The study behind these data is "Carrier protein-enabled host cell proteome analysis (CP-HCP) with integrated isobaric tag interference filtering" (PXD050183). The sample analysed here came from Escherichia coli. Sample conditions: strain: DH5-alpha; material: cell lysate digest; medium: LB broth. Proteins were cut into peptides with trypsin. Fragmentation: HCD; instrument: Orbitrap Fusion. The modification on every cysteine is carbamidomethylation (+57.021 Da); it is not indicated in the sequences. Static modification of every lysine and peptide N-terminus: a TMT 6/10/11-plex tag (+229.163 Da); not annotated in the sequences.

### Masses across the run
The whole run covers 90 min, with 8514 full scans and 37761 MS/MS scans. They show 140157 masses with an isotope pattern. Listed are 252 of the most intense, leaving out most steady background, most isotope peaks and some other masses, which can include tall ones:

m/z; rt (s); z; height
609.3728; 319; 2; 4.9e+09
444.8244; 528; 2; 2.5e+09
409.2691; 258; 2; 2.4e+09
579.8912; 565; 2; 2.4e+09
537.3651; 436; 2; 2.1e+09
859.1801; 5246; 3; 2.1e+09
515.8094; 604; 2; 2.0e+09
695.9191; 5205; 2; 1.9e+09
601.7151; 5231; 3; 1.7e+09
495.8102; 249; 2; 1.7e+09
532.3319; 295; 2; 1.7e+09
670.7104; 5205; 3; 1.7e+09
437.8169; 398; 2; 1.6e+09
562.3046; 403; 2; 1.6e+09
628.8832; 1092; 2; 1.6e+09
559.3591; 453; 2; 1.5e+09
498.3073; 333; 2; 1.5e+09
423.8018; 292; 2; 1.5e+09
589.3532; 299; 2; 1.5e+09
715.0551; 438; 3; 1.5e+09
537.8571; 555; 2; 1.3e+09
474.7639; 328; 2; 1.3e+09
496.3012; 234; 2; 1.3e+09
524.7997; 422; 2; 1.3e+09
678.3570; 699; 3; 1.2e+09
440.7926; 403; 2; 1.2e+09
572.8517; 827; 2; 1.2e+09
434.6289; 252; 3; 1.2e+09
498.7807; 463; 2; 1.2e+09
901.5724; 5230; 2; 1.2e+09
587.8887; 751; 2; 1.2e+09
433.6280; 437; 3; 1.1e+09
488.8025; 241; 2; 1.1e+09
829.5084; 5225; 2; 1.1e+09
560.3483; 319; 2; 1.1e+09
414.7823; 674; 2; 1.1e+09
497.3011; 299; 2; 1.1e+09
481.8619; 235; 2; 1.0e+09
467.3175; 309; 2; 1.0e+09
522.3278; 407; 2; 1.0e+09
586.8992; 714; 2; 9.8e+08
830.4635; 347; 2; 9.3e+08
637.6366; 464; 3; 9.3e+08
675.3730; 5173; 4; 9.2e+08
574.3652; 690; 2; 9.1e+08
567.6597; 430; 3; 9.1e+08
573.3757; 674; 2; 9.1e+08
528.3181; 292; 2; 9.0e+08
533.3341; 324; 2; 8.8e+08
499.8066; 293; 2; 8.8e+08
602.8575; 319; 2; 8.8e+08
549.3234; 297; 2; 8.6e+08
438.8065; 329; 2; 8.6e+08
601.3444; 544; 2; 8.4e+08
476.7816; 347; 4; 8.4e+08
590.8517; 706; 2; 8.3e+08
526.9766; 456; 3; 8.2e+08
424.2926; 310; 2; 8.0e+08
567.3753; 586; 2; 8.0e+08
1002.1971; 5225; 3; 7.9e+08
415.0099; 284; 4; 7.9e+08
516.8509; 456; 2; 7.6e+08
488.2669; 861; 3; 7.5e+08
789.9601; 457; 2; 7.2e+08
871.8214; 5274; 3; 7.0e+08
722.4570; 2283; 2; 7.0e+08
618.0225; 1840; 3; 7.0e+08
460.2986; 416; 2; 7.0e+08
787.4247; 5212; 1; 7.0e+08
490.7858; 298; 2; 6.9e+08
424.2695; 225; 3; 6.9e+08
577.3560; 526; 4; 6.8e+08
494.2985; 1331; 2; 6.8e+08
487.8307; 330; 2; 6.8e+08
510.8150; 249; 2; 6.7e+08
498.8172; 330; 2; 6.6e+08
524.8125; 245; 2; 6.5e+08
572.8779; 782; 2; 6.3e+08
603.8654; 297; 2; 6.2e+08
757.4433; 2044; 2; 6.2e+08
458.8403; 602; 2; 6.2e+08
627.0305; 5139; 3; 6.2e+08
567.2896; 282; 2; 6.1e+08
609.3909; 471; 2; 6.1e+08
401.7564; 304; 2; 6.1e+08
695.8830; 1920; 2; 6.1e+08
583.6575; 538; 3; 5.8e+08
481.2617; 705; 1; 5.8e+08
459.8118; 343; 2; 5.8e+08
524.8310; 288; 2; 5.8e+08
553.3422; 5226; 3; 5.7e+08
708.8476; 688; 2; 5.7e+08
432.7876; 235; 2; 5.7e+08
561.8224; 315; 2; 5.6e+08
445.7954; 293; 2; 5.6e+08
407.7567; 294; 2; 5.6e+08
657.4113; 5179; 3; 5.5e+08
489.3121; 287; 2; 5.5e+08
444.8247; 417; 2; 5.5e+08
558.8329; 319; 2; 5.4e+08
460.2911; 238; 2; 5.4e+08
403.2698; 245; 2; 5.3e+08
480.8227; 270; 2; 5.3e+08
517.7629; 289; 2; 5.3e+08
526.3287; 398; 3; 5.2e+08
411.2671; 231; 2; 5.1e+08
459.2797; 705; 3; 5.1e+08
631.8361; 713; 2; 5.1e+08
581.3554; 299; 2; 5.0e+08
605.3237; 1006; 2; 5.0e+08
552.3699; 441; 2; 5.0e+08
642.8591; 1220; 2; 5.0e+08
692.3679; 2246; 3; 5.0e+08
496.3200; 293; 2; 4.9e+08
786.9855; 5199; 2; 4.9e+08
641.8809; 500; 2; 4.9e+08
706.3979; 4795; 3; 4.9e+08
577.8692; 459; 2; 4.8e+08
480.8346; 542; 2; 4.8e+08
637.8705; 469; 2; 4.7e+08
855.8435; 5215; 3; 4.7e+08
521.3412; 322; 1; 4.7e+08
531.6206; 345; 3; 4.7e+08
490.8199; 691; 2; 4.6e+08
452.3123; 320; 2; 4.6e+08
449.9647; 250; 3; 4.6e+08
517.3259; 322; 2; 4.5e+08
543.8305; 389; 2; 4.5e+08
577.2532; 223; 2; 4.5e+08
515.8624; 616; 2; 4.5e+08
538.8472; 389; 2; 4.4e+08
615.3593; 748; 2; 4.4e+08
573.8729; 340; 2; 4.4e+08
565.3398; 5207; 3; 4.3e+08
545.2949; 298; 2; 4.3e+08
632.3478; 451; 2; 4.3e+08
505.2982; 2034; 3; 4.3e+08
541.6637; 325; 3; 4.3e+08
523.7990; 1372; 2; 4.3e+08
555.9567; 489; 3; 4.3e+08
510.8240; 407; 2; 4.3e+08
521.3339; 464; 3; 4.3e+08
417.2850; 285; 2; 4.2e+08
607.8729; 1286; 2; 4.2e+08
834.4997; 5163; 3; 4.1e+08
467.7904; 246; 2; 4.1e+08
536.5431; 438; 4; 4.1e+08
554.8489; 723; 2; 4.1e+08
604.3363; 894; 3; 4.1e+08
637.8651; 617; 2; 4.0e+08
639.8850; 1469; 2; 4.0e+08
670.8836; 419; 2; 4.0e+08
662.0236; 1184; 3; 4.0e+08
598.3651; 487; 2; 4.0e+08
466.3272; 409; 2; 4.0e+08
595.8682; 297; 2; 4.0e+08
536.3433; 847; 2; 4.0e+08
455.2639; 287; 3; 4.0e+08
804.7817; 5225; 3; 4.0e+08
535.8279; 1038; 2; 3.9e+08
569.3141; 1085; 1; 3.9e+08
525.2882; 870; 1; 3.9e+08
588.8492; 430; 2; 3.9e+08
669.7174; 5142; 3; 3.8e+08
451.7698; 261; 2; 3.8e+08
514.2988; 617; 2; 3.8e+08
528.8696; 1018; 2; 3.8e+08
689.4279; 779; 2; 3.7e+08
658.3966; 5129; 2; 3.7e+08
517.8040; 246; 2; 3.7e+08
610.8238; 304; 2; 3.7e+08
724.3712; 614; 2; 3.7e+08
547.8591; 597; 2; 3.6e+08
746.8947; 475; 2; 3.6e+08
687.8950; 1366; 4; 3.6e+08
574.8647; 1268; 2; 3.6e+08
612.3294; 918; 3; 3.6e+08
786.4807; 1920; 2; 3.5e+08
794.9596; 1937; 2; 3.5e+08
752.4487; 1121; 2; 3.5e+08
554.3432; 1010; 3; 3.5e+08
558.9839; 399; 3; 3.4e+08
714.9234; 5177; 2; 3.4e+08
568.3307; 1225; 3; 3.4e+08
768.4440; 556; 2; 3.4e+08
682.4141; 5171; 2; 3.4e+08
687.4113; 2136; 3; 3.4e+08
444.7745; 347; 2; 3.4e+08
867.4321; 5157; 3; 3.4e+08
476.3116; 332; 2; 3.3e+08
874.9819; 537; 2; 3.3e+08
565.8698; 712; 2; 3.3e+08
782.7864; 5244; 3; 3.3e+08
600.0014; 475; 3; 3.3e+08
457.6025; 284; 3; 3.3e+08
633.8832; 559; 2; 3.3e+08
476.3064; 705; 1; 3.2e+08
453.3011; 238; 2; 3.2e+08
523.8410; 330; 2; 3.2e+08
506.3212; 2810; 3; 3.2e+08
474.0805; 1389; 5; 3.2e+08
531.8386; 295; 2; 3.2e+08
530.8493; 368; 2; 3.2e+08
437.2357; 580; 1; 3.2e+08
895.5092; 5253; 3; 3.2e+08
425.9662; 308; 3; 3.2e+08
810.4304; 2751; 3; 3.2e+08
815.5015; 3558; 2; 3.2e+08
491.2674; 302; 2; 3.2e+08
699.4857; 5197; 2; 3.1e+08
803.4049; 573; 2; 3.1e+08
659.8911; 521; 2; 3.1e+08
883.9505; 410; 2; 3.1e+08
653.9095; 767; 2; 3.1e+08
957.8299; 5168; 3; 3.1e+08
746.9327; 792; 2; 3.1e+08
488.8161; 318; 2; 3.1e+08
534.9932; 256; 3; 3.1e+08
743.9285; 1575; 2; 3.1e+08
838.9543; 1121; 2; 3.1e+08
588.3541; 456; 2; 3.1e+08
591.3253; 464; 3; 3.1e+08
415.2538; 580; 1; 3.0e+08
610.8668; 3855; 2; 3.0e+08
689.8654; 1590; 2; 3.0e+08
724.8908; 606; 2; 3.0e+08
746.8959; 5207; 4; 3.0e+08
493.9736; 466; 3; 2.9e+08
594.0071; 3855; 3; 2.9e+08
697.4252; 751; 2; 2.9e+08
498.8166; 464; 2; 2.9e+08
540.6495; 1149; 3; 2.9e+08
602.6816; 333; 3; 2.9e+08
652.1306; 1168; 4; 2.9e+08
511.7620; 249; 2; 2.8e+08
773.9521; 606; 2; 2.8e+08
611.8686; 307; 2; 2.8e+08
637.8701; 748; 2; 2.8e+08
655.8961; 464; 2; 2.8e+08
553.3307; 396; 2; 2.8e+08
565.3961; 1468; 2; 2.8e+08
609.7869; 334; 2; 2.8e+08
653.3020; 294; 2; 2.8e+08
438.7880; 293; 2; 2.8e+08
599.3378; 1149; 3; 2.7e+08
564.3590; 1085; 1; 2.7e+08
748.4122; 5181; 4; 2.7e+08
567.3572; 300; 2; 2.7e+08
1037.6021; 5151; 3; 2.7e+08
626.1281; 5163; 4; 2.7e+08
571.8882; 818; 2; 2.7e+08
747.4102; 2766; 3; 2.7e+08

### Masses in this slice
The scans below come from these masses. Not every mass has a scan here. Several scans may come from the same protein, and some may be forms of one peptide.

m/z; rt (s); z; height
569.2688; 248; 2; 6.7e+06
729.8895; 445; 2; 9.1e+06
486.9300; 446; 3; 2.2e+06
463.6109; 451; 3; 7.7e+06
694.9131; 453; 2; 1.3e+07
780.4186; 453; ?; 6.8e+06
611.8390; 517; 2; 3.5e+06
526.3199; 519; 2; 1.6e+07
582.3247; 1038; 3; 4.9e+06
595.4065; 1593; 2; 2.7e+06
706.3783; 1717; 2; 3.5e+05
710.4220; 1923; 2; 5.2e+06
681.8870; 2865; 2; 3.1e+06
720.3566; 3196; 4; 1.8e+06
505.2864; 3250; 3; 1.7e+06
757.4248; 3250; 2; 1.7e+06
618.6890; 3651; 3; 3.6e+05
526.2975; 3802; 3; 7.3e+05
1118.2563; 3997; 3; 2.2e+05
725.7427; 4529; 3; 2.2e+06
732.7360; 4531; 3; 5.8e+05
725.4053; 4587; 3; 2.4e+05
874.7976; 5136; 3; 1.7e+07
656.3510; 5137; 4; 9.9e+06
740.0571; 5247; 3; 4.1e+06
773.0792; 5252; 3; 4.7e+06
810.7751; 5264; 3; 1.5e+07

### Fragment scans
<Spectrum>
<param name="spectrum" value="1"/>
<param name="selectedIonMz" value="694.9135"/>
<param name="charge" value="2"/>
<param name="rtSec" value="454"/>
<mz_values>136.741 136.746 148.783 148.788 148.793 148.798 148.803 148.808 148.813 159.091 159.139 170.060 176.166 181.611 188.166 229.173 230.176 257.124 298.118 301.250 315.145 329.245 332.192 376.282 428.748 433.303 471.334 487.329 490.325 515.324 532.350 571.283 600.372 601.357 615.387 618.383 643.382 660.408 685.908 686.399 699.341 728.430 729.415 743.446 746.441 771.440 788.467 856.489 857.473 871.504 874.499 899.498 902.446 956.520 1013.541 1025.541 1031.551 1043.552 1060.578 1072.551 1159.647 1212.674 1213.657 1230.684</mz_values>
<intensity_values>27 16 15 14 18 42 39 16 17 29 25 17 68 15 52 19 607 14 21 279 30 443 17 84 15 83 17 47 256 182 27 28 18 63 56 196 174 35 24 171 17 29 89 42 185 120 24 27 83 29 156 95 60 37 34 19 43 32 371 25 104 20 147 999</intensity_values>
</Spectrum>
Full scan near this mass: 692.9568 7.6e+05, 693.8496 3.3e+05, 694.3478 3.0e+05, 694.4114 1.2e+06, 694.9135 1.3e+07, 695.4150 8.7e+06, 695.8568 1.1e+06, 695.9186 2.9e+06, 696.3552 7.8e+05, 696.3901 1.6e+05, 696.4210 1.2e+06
Proposed peptides:
1. VWQQQGGK - 99%
Assigned peaks: 159.091: imm. W; 257.124: int(QQ); 301.250: a1; 329.245: b1; 376.282: y1; 433.303: y2; 487.329: a2; 490.325: y3; 515.324: b2; 600.372: y4-H2O; 601.357: y4-NH3; 615.387: a3; 618.383: y4; 643.382: b3; 685.908: prec-H2O 2+; 686.399: prec-NH3 2+; 729.415: y5-NH3; 743.446: a4; 746.441: y5; 771.440: b4; 857.473: y6-NH3; 871.504: a5; 874.499: y6; 899.498: b5; 956.520: b6; 1013.541: b7; 1043.552: y7-NH3; 1060.578: y7

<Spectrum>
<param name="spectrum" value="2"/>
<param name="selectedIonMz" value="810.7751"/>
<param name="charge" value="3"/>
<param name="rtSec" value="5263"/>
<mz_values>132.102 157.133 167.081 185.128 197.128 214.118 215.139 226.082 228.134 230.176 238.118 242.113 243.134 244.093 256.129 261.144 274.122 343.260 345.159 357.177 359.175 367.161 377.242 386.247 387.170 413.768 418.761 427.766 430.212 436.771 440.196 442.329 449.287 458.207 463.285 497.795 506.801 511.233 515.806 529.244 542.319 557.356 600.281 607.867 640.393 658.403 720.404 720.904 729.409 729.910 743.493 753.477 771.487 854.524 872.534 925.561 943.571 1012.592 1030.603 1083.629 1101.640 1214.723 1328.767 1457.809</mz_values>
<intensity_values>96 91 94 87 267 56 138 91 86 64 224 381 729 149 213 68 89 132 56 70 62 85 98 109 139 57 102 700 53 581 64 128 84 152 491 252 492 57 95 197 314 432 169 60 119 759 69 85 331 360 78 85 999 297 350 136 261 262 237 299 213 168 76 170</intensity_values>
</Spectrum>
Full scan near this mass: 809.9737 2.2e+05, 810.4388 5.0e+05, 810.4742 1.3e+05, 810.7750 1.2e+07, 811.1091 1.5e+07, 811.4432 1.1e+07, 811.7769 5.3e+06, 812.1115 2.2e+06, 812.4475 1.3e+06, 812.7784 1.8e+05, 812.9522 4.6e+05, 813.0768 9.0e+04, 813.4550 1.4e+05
Proposed peptides:
1. IVDTLTASALNEPSAMAAALEL - 99%
Assigned peaks: 132.102: y1; 157.133: int(AL-CO); 185.128: int(AL); 197.128: int(TL-H2O); 214.118: int(AAA); 215.139: int(TL); 226.082: int(NE-H2O); 228.134: int(LN); 238.118: int(PSA-H2O); 243.134: y2-H2O; 244.093: int(NE); 256.129: int(PSA); 261.144: y2; 274.122: int(AMA); 343.260: b1; 345.159: int(AMAA); 357.177: int(LNE); 387.170: int(PSAM); 442.329: b2; 458.207: int(PSAMA); 529.244: int(PSAMAA); 557.356: b3; 640.393: b4-H2O; 658.403: b4; 743.493: a5; 753.477: b5-H2O; 771.487: b5; 854.524: b6-H2O; 872.534: b6; 925.561: b7-H2O; 943.571: b7; 1012.592: b8-H2O; 1030.603: b8; 1083.629: b9-H2O; 1101.640: b9; 1214.723: b10; 1328.767: b11; 1457.809: b12

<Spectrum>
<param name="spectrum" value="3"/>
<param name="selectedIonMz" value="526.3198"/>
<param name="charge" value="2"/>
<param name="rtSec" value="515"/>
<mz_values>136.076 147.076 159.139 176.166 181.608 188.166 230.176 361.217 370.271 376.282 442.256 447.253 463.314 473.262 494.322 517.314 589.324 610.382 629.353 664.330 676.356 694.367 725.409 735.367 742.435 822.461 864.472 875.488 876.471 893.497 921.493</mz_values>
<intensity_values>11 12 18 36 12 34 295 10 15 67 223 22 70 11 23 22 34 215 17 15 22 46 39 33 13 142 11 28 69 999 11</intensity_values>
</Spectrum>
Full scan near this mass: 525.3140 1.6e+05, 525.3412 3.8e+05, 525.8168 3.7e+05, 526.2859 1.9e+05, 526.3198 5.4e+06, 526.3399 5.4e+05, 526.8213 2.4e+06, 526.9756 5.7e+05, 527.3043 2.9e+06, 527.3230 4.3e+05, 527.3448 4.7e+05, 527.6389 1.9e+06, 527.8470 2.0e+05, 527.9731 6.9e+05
Proposed peptides: unknown

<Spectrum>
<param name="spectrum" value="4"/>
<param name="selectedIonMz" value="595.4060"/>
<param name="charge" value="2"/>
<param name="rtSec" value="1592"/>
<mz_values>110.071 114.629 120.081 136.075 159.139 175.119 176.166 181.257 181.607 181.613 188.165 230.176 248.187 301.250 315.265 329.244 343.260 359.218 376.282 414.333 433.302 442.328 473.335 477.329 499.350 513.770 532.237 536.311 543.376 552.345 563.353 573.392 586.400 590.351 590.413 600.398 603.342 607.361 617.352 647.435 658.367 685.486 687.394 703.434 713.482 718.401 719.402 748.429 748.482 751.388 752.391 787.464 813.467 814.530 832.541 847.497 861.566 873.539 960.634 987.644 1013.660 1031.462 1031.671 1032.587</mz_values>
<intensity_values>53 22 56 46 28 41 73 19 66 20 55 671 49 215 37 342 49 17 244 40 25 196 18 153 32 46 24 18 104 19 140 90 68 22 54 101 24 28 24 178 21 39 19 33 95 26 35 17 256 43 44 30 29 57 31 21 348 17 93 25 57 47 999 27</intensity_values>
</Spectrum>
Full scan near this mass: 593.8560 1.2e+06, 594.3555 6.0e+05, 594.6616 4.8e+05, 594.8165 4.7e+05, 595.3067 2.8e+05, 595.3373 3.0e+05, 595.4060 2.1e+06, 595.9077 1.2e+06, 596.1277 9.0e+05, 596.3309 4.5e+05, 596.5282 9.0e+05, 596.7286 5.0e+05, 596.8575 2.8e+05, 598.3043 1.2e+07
Proposed peptides:
1. VLTGLTK - 99%
Assigned peaks: 301.250: a1; 329.244: b1; 376.282: y1; 414.333: a2; 442.328: b2; 477.329: y2; 543.376: b3; 573.392: y3-NH3; 586.400: prec-H2O 2+; 590.413: y3; 600.398: b4; 647.435: y4; 685.486: a5; 713.482: b5; 748.482: y5; 814.530: b6; 861.566: y6

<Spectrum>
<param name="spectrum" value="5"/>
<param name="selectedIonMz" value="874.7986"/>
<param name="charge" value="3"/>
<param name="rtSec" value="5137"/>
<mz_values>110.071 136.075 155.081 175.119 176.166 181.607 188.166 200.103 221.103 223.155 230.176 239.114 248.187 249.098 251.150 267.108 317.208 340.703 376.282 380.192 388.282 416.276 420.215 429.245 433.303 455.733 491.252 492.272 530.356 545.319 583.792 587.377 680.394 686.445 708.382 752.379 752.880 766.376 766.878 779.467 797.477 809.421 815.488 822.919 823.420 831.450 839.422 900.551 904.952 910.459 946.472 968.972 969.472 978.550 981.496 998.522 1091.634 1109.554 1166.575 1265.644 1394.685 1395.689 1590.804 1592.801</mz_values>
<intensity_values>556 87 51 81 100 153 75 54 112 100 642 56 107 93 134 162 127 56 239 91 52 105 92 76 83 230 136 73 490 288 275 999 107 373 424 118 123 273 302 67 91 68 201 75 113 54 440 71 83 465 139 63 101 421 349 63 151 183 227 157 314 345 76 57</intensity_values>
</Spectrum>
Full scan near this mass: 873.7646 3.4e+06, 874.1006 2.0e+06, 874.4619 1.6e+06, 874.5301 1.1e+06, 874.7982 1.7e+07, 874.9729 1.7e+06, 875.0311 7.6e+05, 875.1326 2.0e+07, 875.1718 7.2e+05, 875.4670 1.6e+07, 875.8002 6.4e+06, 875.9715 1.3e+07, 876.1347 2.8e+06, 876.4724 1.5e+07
Proposed peptides:
1. SVEYMAAQGVEHLYEVGPGK - 99%
Assigned peaks: 110.071: imm. H; 136.075: imm. Y; 155.081: int(GP); 200.103: int(AQ); 223.155: int(HL-CO); 239.114: int(EH-CO); 249.098: int(EH-H2O); 251.150: int(HL); 267.108: int(EH); 317.208: b1; 376.282: y1; 380.192: int(EHL); 388.282: a2; 416.276: b2; 433.303: y2; 530.356: y3; 545.319: b3; 587.377: y4; 686.445: y5; 708.382: b4; 766.376: b12 2+; 766.878: b12 2+ iso1; 797.477: y6-H2O; 815.488: y6; 822.919: b13 2+; 823.420: b13 2+ iso1; 839.422: b5; 910.459: b6; 968.972: b15 2+; 969.472: b15 2+ iso1; 978.550: y7; 981.496: b7; 1091.634: y8; 1109.554: b8; 1166.575: b9; 1265.644: b10; 1394.685: b11; 1395.689: b11 iso1

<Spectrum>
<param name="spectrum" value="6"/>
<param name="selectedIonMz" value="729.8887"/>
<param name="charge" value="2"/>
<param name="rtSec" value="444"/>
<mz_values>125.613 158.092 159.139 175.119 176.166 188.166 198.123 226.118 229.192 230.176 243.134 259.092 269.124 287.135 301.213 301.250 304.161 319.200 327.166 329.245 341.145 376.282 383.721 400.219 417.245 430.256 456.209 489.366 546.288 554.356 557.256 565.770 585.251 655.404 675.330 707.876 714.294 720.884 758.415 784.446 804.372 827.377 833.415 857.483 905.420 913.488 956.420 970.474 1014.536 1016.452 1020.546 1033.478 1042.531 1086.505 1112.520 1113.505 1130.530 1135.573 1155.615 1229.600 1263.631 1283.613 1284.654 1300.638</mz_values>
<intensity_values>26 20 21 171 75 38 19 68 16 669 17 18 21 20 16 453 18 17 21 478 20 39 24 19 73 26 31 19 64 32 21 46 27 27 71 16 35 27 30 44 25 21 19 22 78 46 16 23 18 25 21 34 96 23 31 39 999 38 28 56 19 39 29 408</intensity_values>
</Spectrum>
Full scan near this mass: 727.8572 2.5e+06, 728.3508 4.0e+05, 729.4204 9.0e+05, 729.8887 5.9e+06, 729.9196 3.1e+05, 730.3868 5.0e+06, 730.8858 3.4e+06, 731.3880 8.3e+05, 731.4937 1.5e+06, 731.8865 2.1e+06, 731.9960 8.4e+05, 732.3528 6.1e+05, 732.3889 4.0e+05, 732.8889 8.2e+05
Proposed peptides:
1. VPQTEEELER - 99%
Assigned peaks: 158.092: y1-NH3; 175.119: y1; 198.123: int(PQ-CO); 226.118: int(PQ); 243.134: int(EL); 259.092: int(EE); 287.135: y2-NH3; 304.161: y2; 327.166: int(PQT); 400.219: y3-NH3; 417.245: y3; 456.209: int(PQTE); 546.288: y4; 557.256: y9-NH3 2+; 565.770: y9 2+; 585.251: int(PQTEE); 655.404: b4; 675.330: y5; 714.294: int(PQTEEE); 720.884: prec-H2O 2+; 784.446: b5; 804.372: y6; 905.420: y7; 913.488: b6; 1014.536: a7; 1016.452: y8-NH3; 1033.478: y8; 1042.531: b7; 1112.520: y9-H2O; 1113.505: y9-NH3; 1130.530: y9; 1155.615: b8; 1284.654: b9

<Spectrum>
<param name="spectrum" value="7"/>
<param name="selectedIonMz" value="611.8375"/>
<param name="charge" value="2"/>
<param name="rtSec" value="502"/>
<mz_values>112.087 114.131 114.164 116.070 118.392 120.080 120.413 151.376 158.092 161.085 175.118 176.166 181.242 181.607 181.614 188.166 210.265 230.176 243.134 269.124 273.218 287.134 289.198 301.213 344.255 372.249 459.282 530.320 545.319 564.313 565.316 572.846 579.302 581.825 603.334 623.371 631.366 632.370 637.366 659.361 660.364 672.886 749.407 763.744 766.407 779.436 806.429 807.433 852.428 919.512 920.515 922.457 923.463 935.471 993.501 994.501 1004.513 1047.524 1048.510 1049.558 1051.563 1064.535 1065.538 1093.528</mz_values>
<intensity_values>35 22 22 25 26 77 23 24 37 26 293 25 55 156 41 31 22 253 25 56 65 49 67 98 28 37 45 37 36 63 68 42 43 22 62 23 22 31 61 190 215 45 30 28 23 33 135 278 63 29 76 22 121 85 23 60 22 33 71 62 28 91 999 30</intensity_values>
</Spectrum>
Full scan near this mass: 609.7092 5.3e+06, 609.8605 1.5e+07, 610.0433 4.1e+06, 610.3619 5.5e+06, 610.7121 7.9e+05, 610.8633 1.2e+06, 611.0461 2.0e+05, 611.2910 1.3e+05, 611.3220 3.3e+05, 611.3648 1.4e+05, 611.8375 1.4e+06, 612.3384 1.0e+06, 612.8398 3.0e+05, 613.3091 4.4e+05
Proposed peptides:
1. AASAEFIER - 99%
Assigned peaks: 112.087: imm. R-NH3; 120.080: imm. F; 158.092: y1-NH3; 175.118: y1; 273.218: a1; 287.134: y2-NH3; 301.213: b1; 344.255: a2; 372.249: b2; 459.282: b3; 530.320: b4; 564.313: y4; 603.334: prec-NH3 2+; 631.366: a5; 659.361: b5; 806.429: b6; 919.512: b7; 922.457: y8

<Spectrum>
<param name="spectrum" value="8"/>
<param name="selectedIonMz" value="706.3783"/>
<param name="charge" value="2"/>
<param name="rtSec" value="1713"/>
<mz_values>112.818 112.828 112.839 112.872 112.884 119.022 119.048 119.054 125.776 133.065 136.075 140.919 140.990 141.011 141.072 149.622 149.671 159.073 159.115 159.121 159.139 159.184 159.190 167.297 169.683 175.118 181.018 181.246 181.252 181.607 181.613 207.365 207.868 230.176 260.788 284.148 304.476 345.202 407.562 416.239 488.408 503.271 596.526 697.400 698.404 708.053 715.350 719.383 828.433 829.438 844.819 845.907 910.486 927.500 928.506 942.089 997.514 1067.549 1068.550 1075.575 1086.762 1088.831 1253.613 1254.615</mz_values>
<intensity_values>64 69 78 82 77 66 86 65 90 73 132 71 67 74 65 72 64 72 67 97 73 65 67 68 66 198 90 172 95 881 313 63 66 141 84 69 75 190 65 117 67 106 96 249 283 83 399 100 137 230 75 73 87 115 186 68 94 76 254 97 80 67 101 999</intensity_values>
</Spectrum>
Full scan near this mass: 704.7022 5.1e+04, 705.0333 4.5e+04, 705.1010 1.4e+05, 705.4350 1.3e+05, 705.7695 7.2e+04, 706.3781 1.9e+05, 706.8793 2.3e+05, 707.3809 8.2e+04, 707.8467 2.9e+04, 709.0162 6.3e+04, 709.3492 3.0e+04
Proposed peptides:
1. DASPDLVFYR - 99%
Assigned peaks: 136.075: imm. Y; 175.118: y1; 345.202: b1; 416.239: b2; 503.271: b3; 697.400: y5; 715.350: b5; 828.433: b6; 927.500: b7; 1067.549: y9

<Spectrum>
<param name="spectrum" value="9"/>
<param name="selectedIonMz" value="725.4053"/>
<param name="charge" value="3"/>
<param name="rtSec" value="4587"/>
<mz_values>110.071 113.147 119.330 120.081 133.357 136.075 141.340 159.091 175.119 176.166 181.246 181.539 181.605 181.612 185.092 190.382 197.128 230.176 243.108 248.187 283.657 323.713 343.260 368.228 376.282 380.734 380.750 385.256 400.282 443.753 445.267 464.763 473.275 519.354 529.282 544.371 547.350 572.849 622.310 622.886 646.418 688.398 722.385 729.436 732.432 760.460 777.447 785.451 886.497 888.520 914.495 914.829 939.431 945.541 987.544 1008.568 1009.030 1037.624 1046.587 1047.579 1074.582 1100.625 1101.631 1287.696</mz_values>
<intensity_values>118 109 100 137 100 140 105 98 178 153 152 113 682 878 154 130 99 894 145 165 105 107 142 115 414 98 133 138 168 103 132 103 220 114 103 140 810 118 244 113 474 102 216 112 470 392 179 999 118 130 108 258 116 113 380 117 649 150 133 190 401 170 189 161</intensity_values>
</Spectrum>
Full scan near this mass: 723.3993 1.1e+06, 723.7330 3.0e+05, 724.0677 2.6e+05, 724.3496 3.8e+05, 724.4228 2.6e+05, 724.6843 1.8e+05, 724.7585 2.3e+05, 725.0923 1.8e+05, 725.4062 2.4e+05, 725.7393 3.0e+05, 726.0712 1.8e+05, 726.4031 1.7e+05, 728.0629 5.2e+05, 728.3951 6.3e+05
Proposed peptides:
1. LGFVNQGEITTPTTTPIR - 99%
Assigned peaks: 120.081: imm. F; 175.119: y1; 343.260: b1; 368.228: y3-NH3; 385.256: y3; 400.282: b2; 443.753: y8 2+; 519.354: a3; 547.350: b3; 646.418: b4; 688.398: y6; 760.460: b5; 785.451: y7; 886.497: y8; 888.520: b6; 945.541: b7; 987.544: y9; 1046.587: a8; 1074.582: b8; 1100.625: y10; 1101.631: y10 iso1

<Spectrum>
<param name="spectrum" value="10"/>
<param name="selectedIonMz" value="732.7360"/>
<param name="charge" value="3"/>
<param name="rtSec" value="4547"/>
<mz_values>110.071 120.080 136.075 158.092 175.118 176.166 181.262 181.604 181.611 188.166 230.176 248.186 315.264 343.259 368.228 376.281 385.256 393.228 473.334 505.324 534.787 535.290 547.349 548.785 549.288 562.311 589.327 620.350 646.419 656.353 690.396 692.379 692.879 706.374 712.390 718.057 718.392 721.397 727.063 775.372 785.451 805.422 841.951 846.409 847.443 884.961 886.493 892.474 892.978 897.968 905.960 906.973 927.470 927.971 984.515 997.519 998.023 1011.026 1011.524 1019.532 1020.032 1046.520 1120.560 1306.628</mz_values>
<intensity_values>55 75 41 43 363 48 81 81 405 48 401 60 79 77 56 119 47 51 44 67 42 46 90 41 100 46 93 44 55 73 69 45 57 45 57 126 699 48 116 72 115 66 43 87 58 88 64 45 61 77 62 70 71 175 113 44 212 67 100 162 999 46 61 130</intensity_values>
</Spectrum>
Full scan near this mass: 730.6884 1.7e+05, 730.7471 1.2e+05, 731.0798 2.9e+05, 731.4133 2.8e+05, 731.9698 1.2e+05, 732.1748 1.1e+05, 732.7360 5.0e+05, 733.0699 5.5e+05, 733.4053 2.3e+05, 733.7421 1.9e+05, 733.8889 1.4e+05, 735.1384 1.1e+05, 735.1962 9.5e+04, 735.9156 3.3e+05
Proposed peptides:
1. LGFVNQGEITTPTTTPIR with a sodium ion in place of a proton (+21.982 Da); the site is not settled - 40%
2. something else - 60%
Assigned peaks: 120.080: imm. F; 158.092: y1-NH3; 175.118: y1; 315.264: a1; 343.259: b1; 368.228: y3-NH3; 385.256: y3; 393.228: y7 2+; 547.349: b3; 646.419: b4; 727.063: prec-NH3 3+; 785.451: y7; 886.493: y8; 927.470: y17 2+

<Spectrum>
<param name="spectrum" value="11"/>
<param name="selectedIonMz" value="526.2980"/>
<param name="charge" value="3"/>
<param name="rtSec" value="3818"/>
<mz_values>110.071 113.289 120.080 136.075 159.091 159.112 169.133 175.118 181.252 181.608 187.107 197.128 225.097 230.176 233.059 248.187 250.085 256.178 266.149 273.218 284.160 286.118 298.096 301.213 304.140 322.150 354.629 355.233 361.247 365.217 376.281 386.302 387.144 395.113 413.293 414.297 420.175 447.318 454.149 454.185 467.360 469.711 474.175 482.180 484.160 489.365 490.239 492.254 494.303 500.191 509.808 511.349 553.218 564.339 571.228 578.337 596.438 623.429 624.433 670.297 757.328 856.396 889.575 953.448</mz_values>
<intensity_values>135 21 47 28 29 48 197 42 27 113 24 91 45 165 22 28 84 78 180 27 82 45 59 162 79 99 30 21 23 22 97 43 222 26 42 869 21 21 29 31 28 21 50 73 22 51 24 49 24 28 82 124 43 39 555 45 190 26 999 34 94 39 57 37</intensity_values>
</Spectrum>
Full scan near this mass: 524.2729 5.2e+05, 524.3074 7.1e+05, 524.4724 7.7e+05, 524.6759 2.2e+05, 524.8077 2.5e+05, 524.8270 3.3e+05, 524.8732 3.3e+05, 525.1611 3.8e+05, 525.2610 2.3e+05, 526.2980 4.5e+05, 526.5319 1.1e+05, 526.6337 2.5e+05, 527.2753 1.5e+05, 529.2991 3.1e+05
Proposed peptides:
1. ALPLPVSVPSHCA - 99%
Assigned peaks: 110.071: imm. H; 159.112: int(VS-CO); 169.133: int(PV-CO); 187.107: int(VS); 197.128: int(PV); 225.097: int(SH); 250.085: y2; 266.149: int(PVS-H2O); 284.160: int(PVS); 286.118: y5 2+; 298.096: int(HC); 304.140: int(PSH-H2O); 322.150: int(PSH); 387.144: y3; 474.175: y4; 482.180: int(PSHC); 553.218: y5-H2O; 571.228: y5; 624.433: b4; 670.297: y6; 757.328: y7; 856.396: y8; 889.575: b7-H2O; 953.448: y9

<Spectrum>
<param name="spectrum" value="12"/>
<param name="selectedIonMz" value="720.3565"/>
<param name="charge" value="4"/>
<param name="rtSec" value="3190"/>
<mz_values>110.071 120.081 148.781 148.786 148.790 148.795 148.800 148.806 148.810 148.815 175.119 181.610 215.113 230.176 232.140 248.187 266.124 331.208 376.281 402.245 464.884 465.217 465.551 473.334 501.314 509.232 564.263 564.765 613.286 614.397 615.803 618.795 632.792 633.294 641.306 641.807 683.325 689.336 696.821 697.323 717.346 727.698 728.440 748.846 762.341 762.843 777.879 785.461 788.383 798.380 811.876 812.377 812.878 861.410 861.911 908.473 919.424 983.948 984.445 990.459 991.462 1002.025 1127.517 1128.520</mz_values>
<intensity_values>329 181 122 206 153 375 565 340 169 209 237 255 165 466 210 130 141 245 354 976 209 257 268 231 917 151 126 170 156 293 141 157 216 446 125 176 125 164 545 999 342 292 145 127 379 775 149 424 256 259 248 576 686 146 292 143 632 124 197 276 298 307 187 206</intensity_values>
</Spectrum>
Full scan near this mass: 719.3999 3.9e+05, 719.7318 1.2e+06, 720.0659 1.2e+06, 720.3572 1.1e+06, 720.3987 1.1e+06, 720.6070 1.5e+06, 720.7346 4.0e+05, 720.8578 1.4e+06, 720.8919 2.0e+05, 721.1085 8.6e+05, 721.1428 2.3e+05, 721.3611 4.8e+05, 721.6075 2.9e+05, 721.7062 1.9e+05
Proposed peptides:
1. DAWDAMAHHQMVVDEQGNLVAVGR - 99%
Assigned peaks: 110.071: imm. H; 175.119: y1; 215.113: y2-NH3; 232.140: y2; 331.208: y3; 402.245: y4; 464.884: b10 3+; 465.217: b10 3+ iso1; 465.551: b10 3+ iso2; 501.314: y5; 564.263: b8 2+; 564.765: b8 2+ iso1; 614.397: y6; 632.792: b9 2+; 696.821: b10 2+; 717.346: b4; 728.440: y7; 762.341: b11 2+; 785.461: y8; 788.383: b5; 811.876: b12 2+; 861.410: b13 2+; 861.911: b13 2+ iso1; 919.424: b6; 990.459: b7; 991.462: b7 iso1; 1127.517: b8; 1128.520: b8 iso1

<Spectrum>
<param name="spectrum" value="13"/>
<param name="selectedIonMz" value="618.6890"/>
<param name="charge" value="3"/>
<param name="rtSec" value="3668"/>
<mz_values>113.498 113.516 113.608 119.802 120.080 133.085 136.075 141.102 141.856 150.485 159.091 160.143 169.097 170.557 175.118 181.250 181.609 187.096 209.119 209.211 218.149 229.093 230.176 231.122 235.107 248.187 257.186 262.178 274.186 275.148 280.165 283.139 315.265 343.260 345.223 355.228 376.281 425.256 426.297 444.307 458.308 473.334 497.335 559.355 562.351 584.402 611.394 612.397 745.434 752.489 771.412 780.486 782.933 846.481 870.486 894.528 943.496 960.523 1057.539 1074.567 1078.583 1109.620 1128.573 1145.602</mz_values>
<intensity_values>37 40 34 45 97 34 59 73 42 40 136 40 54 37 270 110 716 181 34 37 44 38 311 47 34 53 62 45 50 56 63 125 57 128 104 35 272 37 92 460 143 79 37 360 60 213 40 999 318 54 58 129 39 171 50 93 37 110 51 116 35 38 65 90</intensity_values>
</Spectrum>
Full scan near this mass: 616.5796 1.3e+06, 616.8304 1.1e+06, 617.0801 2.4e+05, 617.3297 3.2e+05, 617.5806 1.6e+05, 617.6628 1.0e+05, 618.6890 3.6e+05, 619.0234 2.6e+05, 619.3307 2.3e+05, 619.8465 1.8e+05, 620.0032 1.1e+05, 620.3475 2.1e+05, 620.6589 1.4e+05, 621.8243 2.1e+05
Proposed peptides:
1. LTPAPANNTWTIAVR - 99%
Assigned peaks: 141.102: int(PA-CO); 159.091: imm. W; 169.097: int(PA); 175.118: y1; 229.093: int(NN); 274.186: y2; 283.139: int(PAN); 345.223: y3; 426.297: b2-H2O; 444.307: b2; 458.308: y4; 559.355: y5; 612.397: b4; 745.434: y6; 752.489: a6; 780.486: b6; 846.481: y7; 894.528: b7; 943.496: y8-NH3; 960.523: y8; 1057.539: y9-NH3; 1074.567: y9; 1109.620: b9; 1128.573: y10-NH3; 1145.602: y10

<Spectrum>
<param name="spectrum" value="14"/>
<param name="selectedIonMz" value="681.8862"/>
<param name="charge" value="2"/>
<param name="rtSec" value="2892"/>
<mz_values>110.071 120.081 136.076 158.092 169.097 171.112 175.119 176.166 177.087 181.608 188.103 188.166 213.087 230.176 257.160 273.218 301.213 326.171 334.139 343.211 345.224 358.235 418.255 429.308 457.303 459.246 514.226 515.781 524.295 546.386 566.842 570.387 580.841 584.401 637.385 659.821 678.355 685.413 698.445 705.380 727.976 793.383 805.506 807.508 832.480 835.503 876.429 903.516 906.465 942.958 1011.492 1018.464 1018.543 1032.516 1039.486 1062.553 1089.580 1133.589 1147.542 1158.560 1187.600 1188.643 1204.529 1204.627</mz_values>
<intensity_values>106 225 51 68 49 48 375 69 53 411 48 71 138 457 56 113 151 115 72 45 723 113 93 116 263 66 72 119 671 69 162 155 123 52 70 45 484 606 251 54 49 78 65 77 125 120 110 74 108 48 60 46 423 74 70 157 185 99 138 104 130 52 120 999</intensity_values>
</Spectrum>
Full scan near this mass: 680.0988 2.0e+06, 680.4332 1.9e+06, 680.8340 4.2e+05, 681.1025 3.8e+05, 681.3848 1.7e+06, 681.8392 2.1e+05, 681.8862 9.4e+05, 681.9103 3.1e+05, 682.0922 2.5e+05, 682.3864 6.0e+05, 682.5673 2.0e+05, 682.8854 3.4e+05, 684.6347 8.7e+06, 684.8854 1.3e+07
Proposed peptides:
1. AGVIDFADAVR - 99%
Assigned peaks: 120.081: imm. F; 158.092: y1-NH3; 171.112: int(AV); 175.119: y1; 257.160: y2-NH3; 301.213: b1; 334.139: int(DFA); 345.224: y3; 358.235: b2; 429.308: a3; 457.303: b3; 570.387: b4; 678.355: y6; 685.413: b5; 793.383: y7; 832.480: b6; 903.516: b7; 906.465: y8; 1018.543: b8; 1062.553: y10; 1089.580: b9; 1188.643: b10

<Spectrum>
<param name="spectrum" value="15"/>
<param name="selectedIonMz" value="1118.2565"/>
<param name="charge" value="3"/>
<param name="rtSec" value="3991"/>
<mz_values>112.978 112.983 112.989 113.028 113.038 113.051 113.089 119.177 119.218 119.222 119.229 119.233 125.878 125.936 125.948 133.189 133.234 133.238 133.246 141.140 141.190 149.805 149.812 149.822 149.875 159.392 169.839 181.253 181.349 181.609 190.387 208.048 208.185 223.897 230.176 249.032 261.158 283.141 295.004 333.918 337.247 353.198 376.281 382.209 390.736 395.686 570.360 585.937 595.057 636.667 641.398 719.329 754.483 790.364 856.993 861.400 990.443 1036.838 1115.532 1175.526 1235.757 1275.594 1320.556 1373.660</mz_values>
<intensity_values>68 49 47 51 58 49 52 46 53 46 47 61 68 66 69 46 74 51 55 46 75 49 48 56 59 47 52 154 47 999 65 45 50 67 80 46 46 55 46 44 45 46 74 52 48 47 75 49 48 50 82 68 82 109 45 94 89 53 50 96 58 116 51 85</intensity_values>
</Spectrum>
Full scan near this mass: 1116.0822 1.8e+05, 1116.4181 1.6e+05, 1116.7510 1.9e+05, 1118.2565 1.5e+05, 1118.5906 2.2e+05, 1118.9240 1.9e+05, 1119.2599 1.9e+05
Proposed peptides:
1. ACEEAAEGQVVSPVNFNSPGQVVIAGHK - 90%
Assigned peaks: 376.281: y1; 570.360: y3; 641.398: y4; 719.329: b4; 754.483: y5; 790.364: b5; 861.400: b6; 990.443: b7; 1175.526: b9; 1373.660: b11

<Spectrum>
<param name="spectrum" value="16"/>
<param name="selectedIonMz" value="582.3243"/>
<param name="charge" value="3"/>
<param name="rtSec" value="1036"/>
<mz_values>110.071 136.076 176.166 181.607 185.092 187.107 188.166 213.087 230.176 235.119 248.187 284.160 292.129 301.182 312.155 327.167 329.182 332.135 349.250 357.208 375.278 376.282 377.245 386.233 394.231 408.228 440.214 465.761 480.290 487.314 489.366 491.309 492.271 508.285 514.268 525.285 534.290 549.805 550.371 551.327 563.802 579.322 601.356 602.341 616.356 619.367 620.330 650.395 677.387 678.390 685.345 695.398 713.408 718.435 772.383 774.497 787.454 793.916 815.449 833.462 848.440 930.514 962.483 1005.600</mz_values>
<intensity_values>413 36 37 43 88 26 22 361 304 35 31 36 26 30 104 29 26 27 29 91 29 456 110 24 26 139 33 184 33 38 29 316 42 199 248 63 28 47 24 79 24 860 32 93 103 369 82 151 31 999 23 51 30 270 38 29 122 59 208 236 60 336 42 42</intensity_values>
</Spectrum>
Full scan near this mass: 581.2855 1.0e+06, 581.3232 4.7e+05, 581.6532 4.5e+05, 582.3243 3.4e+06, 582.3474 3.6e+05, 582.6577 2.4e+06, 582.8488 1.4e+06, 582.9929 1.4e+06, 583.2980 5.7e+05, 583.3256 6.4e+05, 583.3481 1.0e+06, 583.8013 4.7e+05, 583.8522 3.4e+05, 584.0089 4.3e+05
Proposed peptides:
1. FMAVHPDVQDK - 99%
Assigned peaks: 110.071: imm. H; 185.092: int(PD-CO); 213.087: int(PD); 235.119: int(HP); 301.182: y3-H2O 2+; 312.155: int(PDV); 349.250: a1; 376.282: y1; 377.245: b1; 408.228: b5 2+; 440.214: int(PDVQ); 465.761: y6 2+; 480.290: a2; 491.309: y2; 508.285: b2; 514.268: b7 2+; 525.285: y7-H2O 2+; 534.290: y7 2+; 551.327: a3; 563.802: b8 2+; 579.322: b3; 601.356: y3-H2O; 602.341: y3-NH3; 619.367: y3; 650.395: a4; 678.390: b4; 685.345: b10 2+; 718.435: y4; 787.454: a5; 815.449: b5; 833.462: y5; 930.514: y6

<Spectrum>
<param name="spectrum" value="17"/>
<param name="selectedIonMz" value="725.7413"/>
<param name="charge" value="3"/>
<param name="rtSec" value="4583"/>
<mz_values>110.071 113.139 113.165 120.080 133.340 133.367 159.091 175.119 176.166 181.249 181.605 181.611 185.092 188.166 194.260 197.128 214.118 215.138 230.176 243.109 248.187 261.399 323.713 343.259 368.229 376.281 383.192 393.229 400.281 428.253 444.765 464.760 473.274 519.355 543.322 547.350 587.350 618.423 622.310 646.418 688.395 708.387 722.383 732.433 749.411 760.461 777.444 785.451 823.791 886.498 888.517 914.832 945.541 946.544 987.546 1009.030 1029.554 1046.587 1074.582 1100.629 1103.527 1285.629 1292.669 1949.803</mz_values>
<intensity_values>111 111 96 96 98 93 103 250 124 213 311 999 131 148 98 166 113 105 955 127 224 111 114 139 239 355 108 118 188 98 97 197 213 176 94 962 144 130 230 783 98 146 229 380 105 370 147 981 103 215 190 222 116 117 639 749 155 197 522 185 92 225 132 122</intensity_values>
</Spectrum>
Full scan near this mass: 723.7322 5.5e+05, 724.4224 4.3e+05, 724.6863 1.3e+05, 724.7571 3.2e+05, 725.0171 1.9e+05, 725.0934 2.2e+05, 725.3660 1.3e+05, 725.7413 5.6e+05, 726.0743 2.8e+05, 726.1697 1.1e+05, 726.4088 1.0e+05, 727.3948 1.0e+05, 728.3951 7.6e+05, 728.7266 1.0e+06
Proposed peptides:
1. LGFVNQGEITTPTTTPIR as its M+1 isotope - 99%
Assigned peaks: 120.080: imm. F; 175.119: y1; 197.128: int(IT-H2O); 214.118: int(VN); 215.138: int(IT); 243.109: int(NQ); 343.259: b1; 368.229: y3-NH3; 393.229: y7 2+; 400.281: b2; 519.355: a3; 547.350: b3; 587.350: y5; 618.423: a4; 646.418: b4; 688.395: y6; 760.461: b5; 785.451: y7; 886.498: y8; 888.517: b6; 945.541: b7; 946.544: b7 iso1; 987.546: y9; 1046.587: a8; 1074.582: b8; 1100.629: y10

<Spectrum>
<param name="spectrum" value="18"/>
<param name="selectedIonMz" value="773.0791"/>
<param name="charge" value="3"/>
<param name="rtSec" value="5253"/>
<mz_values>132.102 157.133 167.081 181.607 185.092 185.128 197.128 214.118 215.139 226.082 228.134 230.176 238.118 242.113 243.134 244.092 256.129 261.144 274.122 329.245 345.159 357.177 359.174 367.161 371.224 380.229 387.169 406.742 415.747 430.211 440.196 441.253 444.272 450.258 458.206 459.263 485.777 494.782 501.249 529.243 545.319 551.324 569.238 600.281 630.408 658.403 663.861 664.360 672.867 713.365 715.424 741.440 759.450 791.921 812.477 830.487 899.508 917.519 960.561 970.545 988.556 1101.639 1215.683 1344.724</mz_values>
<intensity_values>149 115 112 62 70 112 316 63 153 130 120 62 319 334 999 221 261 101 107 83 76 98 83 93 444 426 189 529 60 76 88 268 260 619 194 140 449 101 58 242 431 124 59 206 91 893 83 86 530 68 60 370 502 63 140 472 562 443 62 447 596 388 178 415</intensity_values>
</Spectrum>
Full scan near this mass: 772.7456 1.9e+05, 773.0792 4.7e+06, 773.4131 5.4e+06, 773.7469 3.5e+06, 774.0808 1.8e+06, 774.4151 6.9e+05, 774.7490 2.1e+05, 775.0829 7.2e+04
Relative to scan 2, the neutral mass is about 113.09 Da lighter. The peaks in common include scan 2's y1 and y2. Moved by the same mass: that scan's b2 to 329.245 (b1 here), b3 to 444.272 (b2 here), b4 to 545.319 (b3 here), b5 to 658.403 (b4 here), b6 to 759.450 (b5 here).
Proposed peptides:
1. VDTLTASALNEPSAMAAALEL - 99%
Assigned peaks: 132.102: y1; 157.133: int(AL-CO); 167.081: int(PS-H2O); 185.092: int(PS); 185.128: int(AL); 197.128: int(TL-H2O); 214.118: int(AAA); 215.139: int(TL); 226.082: int(NE-H2O); 228.134: int(LN); 238.118: int(PSA-H2O); 243.134: y2-H2O; 244.092: int(NE); 256.129: int(PSA); 261.144: y2; 274.122: int(AMA); 329.245: b1; 345.159: int(AMAA); 357.177: int(LNE); 387.169: int(PSAM); 444.272: b2; 458.206: int(PSAMA); 529.243: int(PSAMAA); 545.319: b3; 630.408: a4; 658.403: b4; 741.440: b5-H2O; 759.450: b5; 812.477: b6-H2O; 830.487: b6; 899.508: b7-H2O; 917.519: b7; 960.561: a8; 970.545: b8-H2O; 988.556: b8; 1101.639: b9; 1215.683: b10; 1344.724: b11

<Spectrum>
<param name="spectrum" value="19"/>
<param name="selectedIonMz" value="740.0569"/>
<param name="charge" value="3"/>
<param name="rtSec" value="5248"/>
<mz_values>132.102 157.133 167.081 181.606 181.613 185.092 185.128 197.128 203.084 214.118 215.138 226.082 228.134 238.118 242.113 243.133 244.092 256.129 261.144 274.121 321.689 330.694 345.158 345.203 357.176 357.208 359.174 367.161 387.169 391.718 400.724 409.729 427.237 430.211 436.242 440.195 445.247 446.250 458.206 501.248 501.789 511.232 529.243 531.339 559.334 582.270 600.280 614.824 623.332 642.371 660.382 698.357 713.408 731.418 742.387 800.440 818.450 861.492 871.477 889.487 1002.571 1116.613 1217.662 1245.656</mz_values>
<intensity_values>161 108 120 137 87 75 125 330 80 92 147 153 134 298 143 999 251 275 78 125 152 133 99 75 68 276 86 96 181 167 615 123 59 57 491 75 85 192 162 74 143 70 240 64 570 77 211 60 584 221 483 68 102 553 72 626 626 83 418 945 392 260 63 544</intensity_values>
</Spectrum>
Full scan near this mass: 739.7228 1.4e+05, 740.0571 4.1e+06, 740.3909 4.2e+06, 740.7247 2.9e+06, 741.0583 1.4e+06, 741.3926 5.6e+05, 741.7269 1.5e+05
Against scan 18, this peptide measures about 99.07 Da lighter. Recurring here: scan 18's y1 and y2. Shifted by that mass: scan 18's b2 to 345.203 (b1 here), b3 to 446.250 (b2 here), b4 to 559.334 (b3 here), b5 to 660.382 (b4 here), b6 to 731.418 (b5 here).
Proposed peptides:
1. DTLTASALNEPSAMAAALEL - 99%
Assigned peaks: 132.102: y1; 157.133: int(AL-CO); 167.081: int(PS-H2O); 185.092: int(PS); 185.128: int(AL); 197.128: int(TL-H2O); 203.084: int(AM); 214.118: int(AAA); 215.138: int(TL); 226.082: int(NE-H2O); 228.134: int(LN); 238.118: int(PSA-H2O); 243.133: y2-H2O; 244.092: int(NE); 256.129: int(PSA); 261.144: y2; 274.121: int(AMA); 345.158: int(AMAA); 345.203: b1; 357.176: int(LNE); 387.169: int(PSAM); 446.250: b2; 458.206: int(PSAMA); 529.243: int(PSAMAA); 531.339: a3; 559.334: b3; 642.371: b4-H2O; 660.382: b4; 713.408: b5-H2O; 731.418: b5; 800.440: b6-H2O; 818.450: b6; 861.492: a7; 871.477: b7-H2O; 889.487: b7; 1002.571: b8; 1116.613: b9; 1217.662: a10; 1245.656: b10

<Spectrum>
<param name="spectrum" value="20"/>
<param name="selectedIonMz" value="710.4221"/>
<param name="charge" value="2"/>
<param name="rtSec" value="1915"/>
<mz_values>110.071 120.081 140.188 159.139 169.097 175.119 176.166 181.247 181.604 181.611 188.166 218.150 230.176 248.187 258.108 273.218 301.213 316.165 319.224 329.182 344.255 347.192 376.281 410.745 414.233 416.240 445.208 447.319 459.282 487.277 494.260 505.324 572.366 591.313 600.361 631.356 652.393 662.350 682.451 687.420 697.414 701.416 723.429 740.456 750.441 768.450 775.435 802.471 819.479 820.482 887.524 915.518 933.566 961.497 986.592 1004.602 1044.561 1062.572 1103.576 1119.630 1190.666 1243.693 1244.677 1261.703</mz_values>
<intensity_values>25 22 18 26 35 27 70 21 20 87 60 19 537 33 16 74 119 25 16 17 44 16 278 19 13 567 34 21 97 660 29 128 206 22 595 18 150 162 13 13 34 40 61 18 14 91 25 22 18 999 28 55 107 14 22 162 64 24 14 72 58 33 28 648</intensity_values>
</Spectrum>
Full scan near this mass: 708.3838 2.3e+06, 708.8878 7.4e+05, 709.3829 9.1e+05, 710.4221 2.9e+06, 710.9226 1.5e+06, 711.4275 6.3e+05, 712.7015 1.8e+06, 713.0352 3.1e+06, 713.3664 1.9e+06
Proposed peptides:
1. ADALPAFEK - 99%
Assigned peaks: 120.081: imm. F; 169.097: int(PA); 273.218: a1; 301.213: b1; 316.165: int(PAF); 376.281: y1; 410.745: y5 2+; 416.240: b2; 445.208: int(PAFE); 459.282: a3; 487.277: b3; 505.324: y2; 572.366: a4; 600.361: b4; 652.393: y3; 697.414: b5; 701.416: prec-H2O 2+; 723.429: y4; 740.456: a6; 750.441: b6-H2O; 768.450: b6; 802.471: y5-H2O; 820.482: y5; 887.524: a7; 915.518: b7; 933.566: y6; 986.592: y7-H2O; 1004.602: y7; 1044.561: b8; 1119.630: y8

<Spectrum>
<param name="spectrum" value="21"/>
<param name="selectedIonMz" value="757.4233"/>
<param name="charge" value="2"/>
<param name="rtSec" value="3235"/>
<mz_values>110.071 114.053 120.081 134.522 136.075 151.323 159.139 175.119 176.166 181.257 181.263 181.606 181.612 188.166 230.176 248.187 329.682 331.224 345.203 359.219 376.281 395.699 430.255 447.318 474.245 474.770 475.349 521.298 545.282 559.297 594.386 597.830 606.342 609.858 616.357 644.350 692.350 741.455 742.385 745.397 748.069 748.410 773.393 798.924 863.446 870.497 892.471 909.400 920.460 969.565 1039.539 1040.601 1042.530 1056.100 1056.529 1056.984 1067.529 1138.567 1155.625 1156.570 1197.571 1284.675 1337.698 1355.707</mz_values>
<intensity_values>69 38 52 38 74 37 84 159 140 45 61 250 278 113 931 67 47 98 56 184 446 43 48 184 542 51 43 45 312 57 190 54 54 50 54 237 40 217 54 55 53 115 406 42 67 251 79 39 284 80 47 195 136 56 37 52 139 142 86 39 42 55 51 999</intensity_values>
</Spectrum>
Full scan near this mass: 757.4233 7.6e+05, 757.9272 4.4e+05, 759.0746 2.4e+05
Proposed peptides:
1. EDAVEFFAK - 99%
Assigned peaks: 120.081: imm. F; 331.224: a1; 359.219: b1; 376.281: y1; 447.318: y2; 474.245: b2; 545.282: b3; 594.386: y3; 616.357: a4; 644.350: b4; 741.455: y4; 745.397: a5; 748.410: prec-H2O 2+; 773.393: b5; 870.497: y5; 892.471: a6; 920.460: b6; 969.565: y6; 1039.539: a7; 1040.601: y7; 1067.529: b7; 1138.567: b8; 1155.625: y8

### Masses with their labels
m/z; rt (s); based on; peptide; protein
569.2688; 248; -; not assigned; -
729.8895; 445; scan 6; VPQTEEELER; fabY
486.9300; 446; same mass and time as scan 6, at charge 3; VPQTEEELER; fabY
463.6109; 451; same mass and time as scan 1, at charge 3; VWQQQGGK; fabD
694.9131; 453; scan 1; VWQQQGGK; fabD
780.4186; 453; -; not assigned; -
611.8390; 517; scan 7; AASAEFIER; yehZ
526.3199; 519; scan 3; not assigned; -
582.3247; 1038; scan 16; FMAVHPDVQDK; fabY
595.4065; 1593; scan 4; VLTGLTK; fabD
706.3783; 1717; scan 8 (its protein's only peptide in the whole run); DASPDLVFYR; arcB (rests on one peptide)
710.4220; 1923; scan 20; ADALPAFEK; yehZ
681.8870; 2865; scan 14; AGVIDFADAVR; fabD
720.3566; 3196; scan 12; DAWDAMAHHQMVVDEQGNLVAVGR; fabY
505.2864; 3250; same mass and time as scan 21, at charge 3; EDAVEFFAK; fabY
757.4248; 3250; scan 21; EDAVEFFAK; fabY
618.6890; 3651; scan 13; LTPAPANNTWTIAVR; yehZ
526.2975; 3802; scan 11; ALPLPVSVPSHCA; fabD
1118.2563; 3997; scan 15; ACEEAAEGQVVSPVNFNSPGQVVIAGHK; fabD
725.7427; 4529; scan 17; LGFVNQGEITTPTTTPIR as its M+1 isotope; fabY
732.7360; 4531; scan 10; LGFVNQGEITTPTTTPIR and a sodium ion in place of a proton (+21.982 Da), position not fixed by the fragments (only a guess); fabY, if the peptide is right
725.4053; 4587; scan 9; LGFVNQGEITTPTTTPIR; fabY
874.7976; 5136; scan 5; SVEYMAAQGVEHLYEVGPGK; fabD
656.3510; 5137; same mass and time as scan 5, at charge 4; SVEYMAAQGVEHLYEVGPGK; fabD
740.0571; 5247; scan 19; DTLTASALNEPSAMAAALEL; fabD
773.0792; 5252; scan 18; VDTLTASALNEPSAMAAALEL; fabD
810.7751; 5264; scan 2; IVDTLTASALNEPSAMAAALEL; fabD

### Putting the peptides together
- Scans 1, 2, 4, 5, 11, 14, 15, 18 and 19: 9 peptides of Malonyl CoA-acyl carrier protein transacylase (fabD, P0AAI9). These scans cover residues 76-83, 102-112, 146-173, 191-203, 260-286 and 288-309 of its 309 residues.
- Scans 6, 9, 12, 16, 17 and 21: 5 peptides of Probable acyltransferase FabY (fabY, P0ADQ4). These scans cover residues 22-31, 53-76, 89-99 and 127-153 of its 329 residues. Scan 10 may belong here too.
- Scans 7, 13 and 20: 3 peptides of Glycine betaine-binding protein YehZ (yehZ, P33362). These scans cover residues 121-135 and 163-180 of its 305 residues.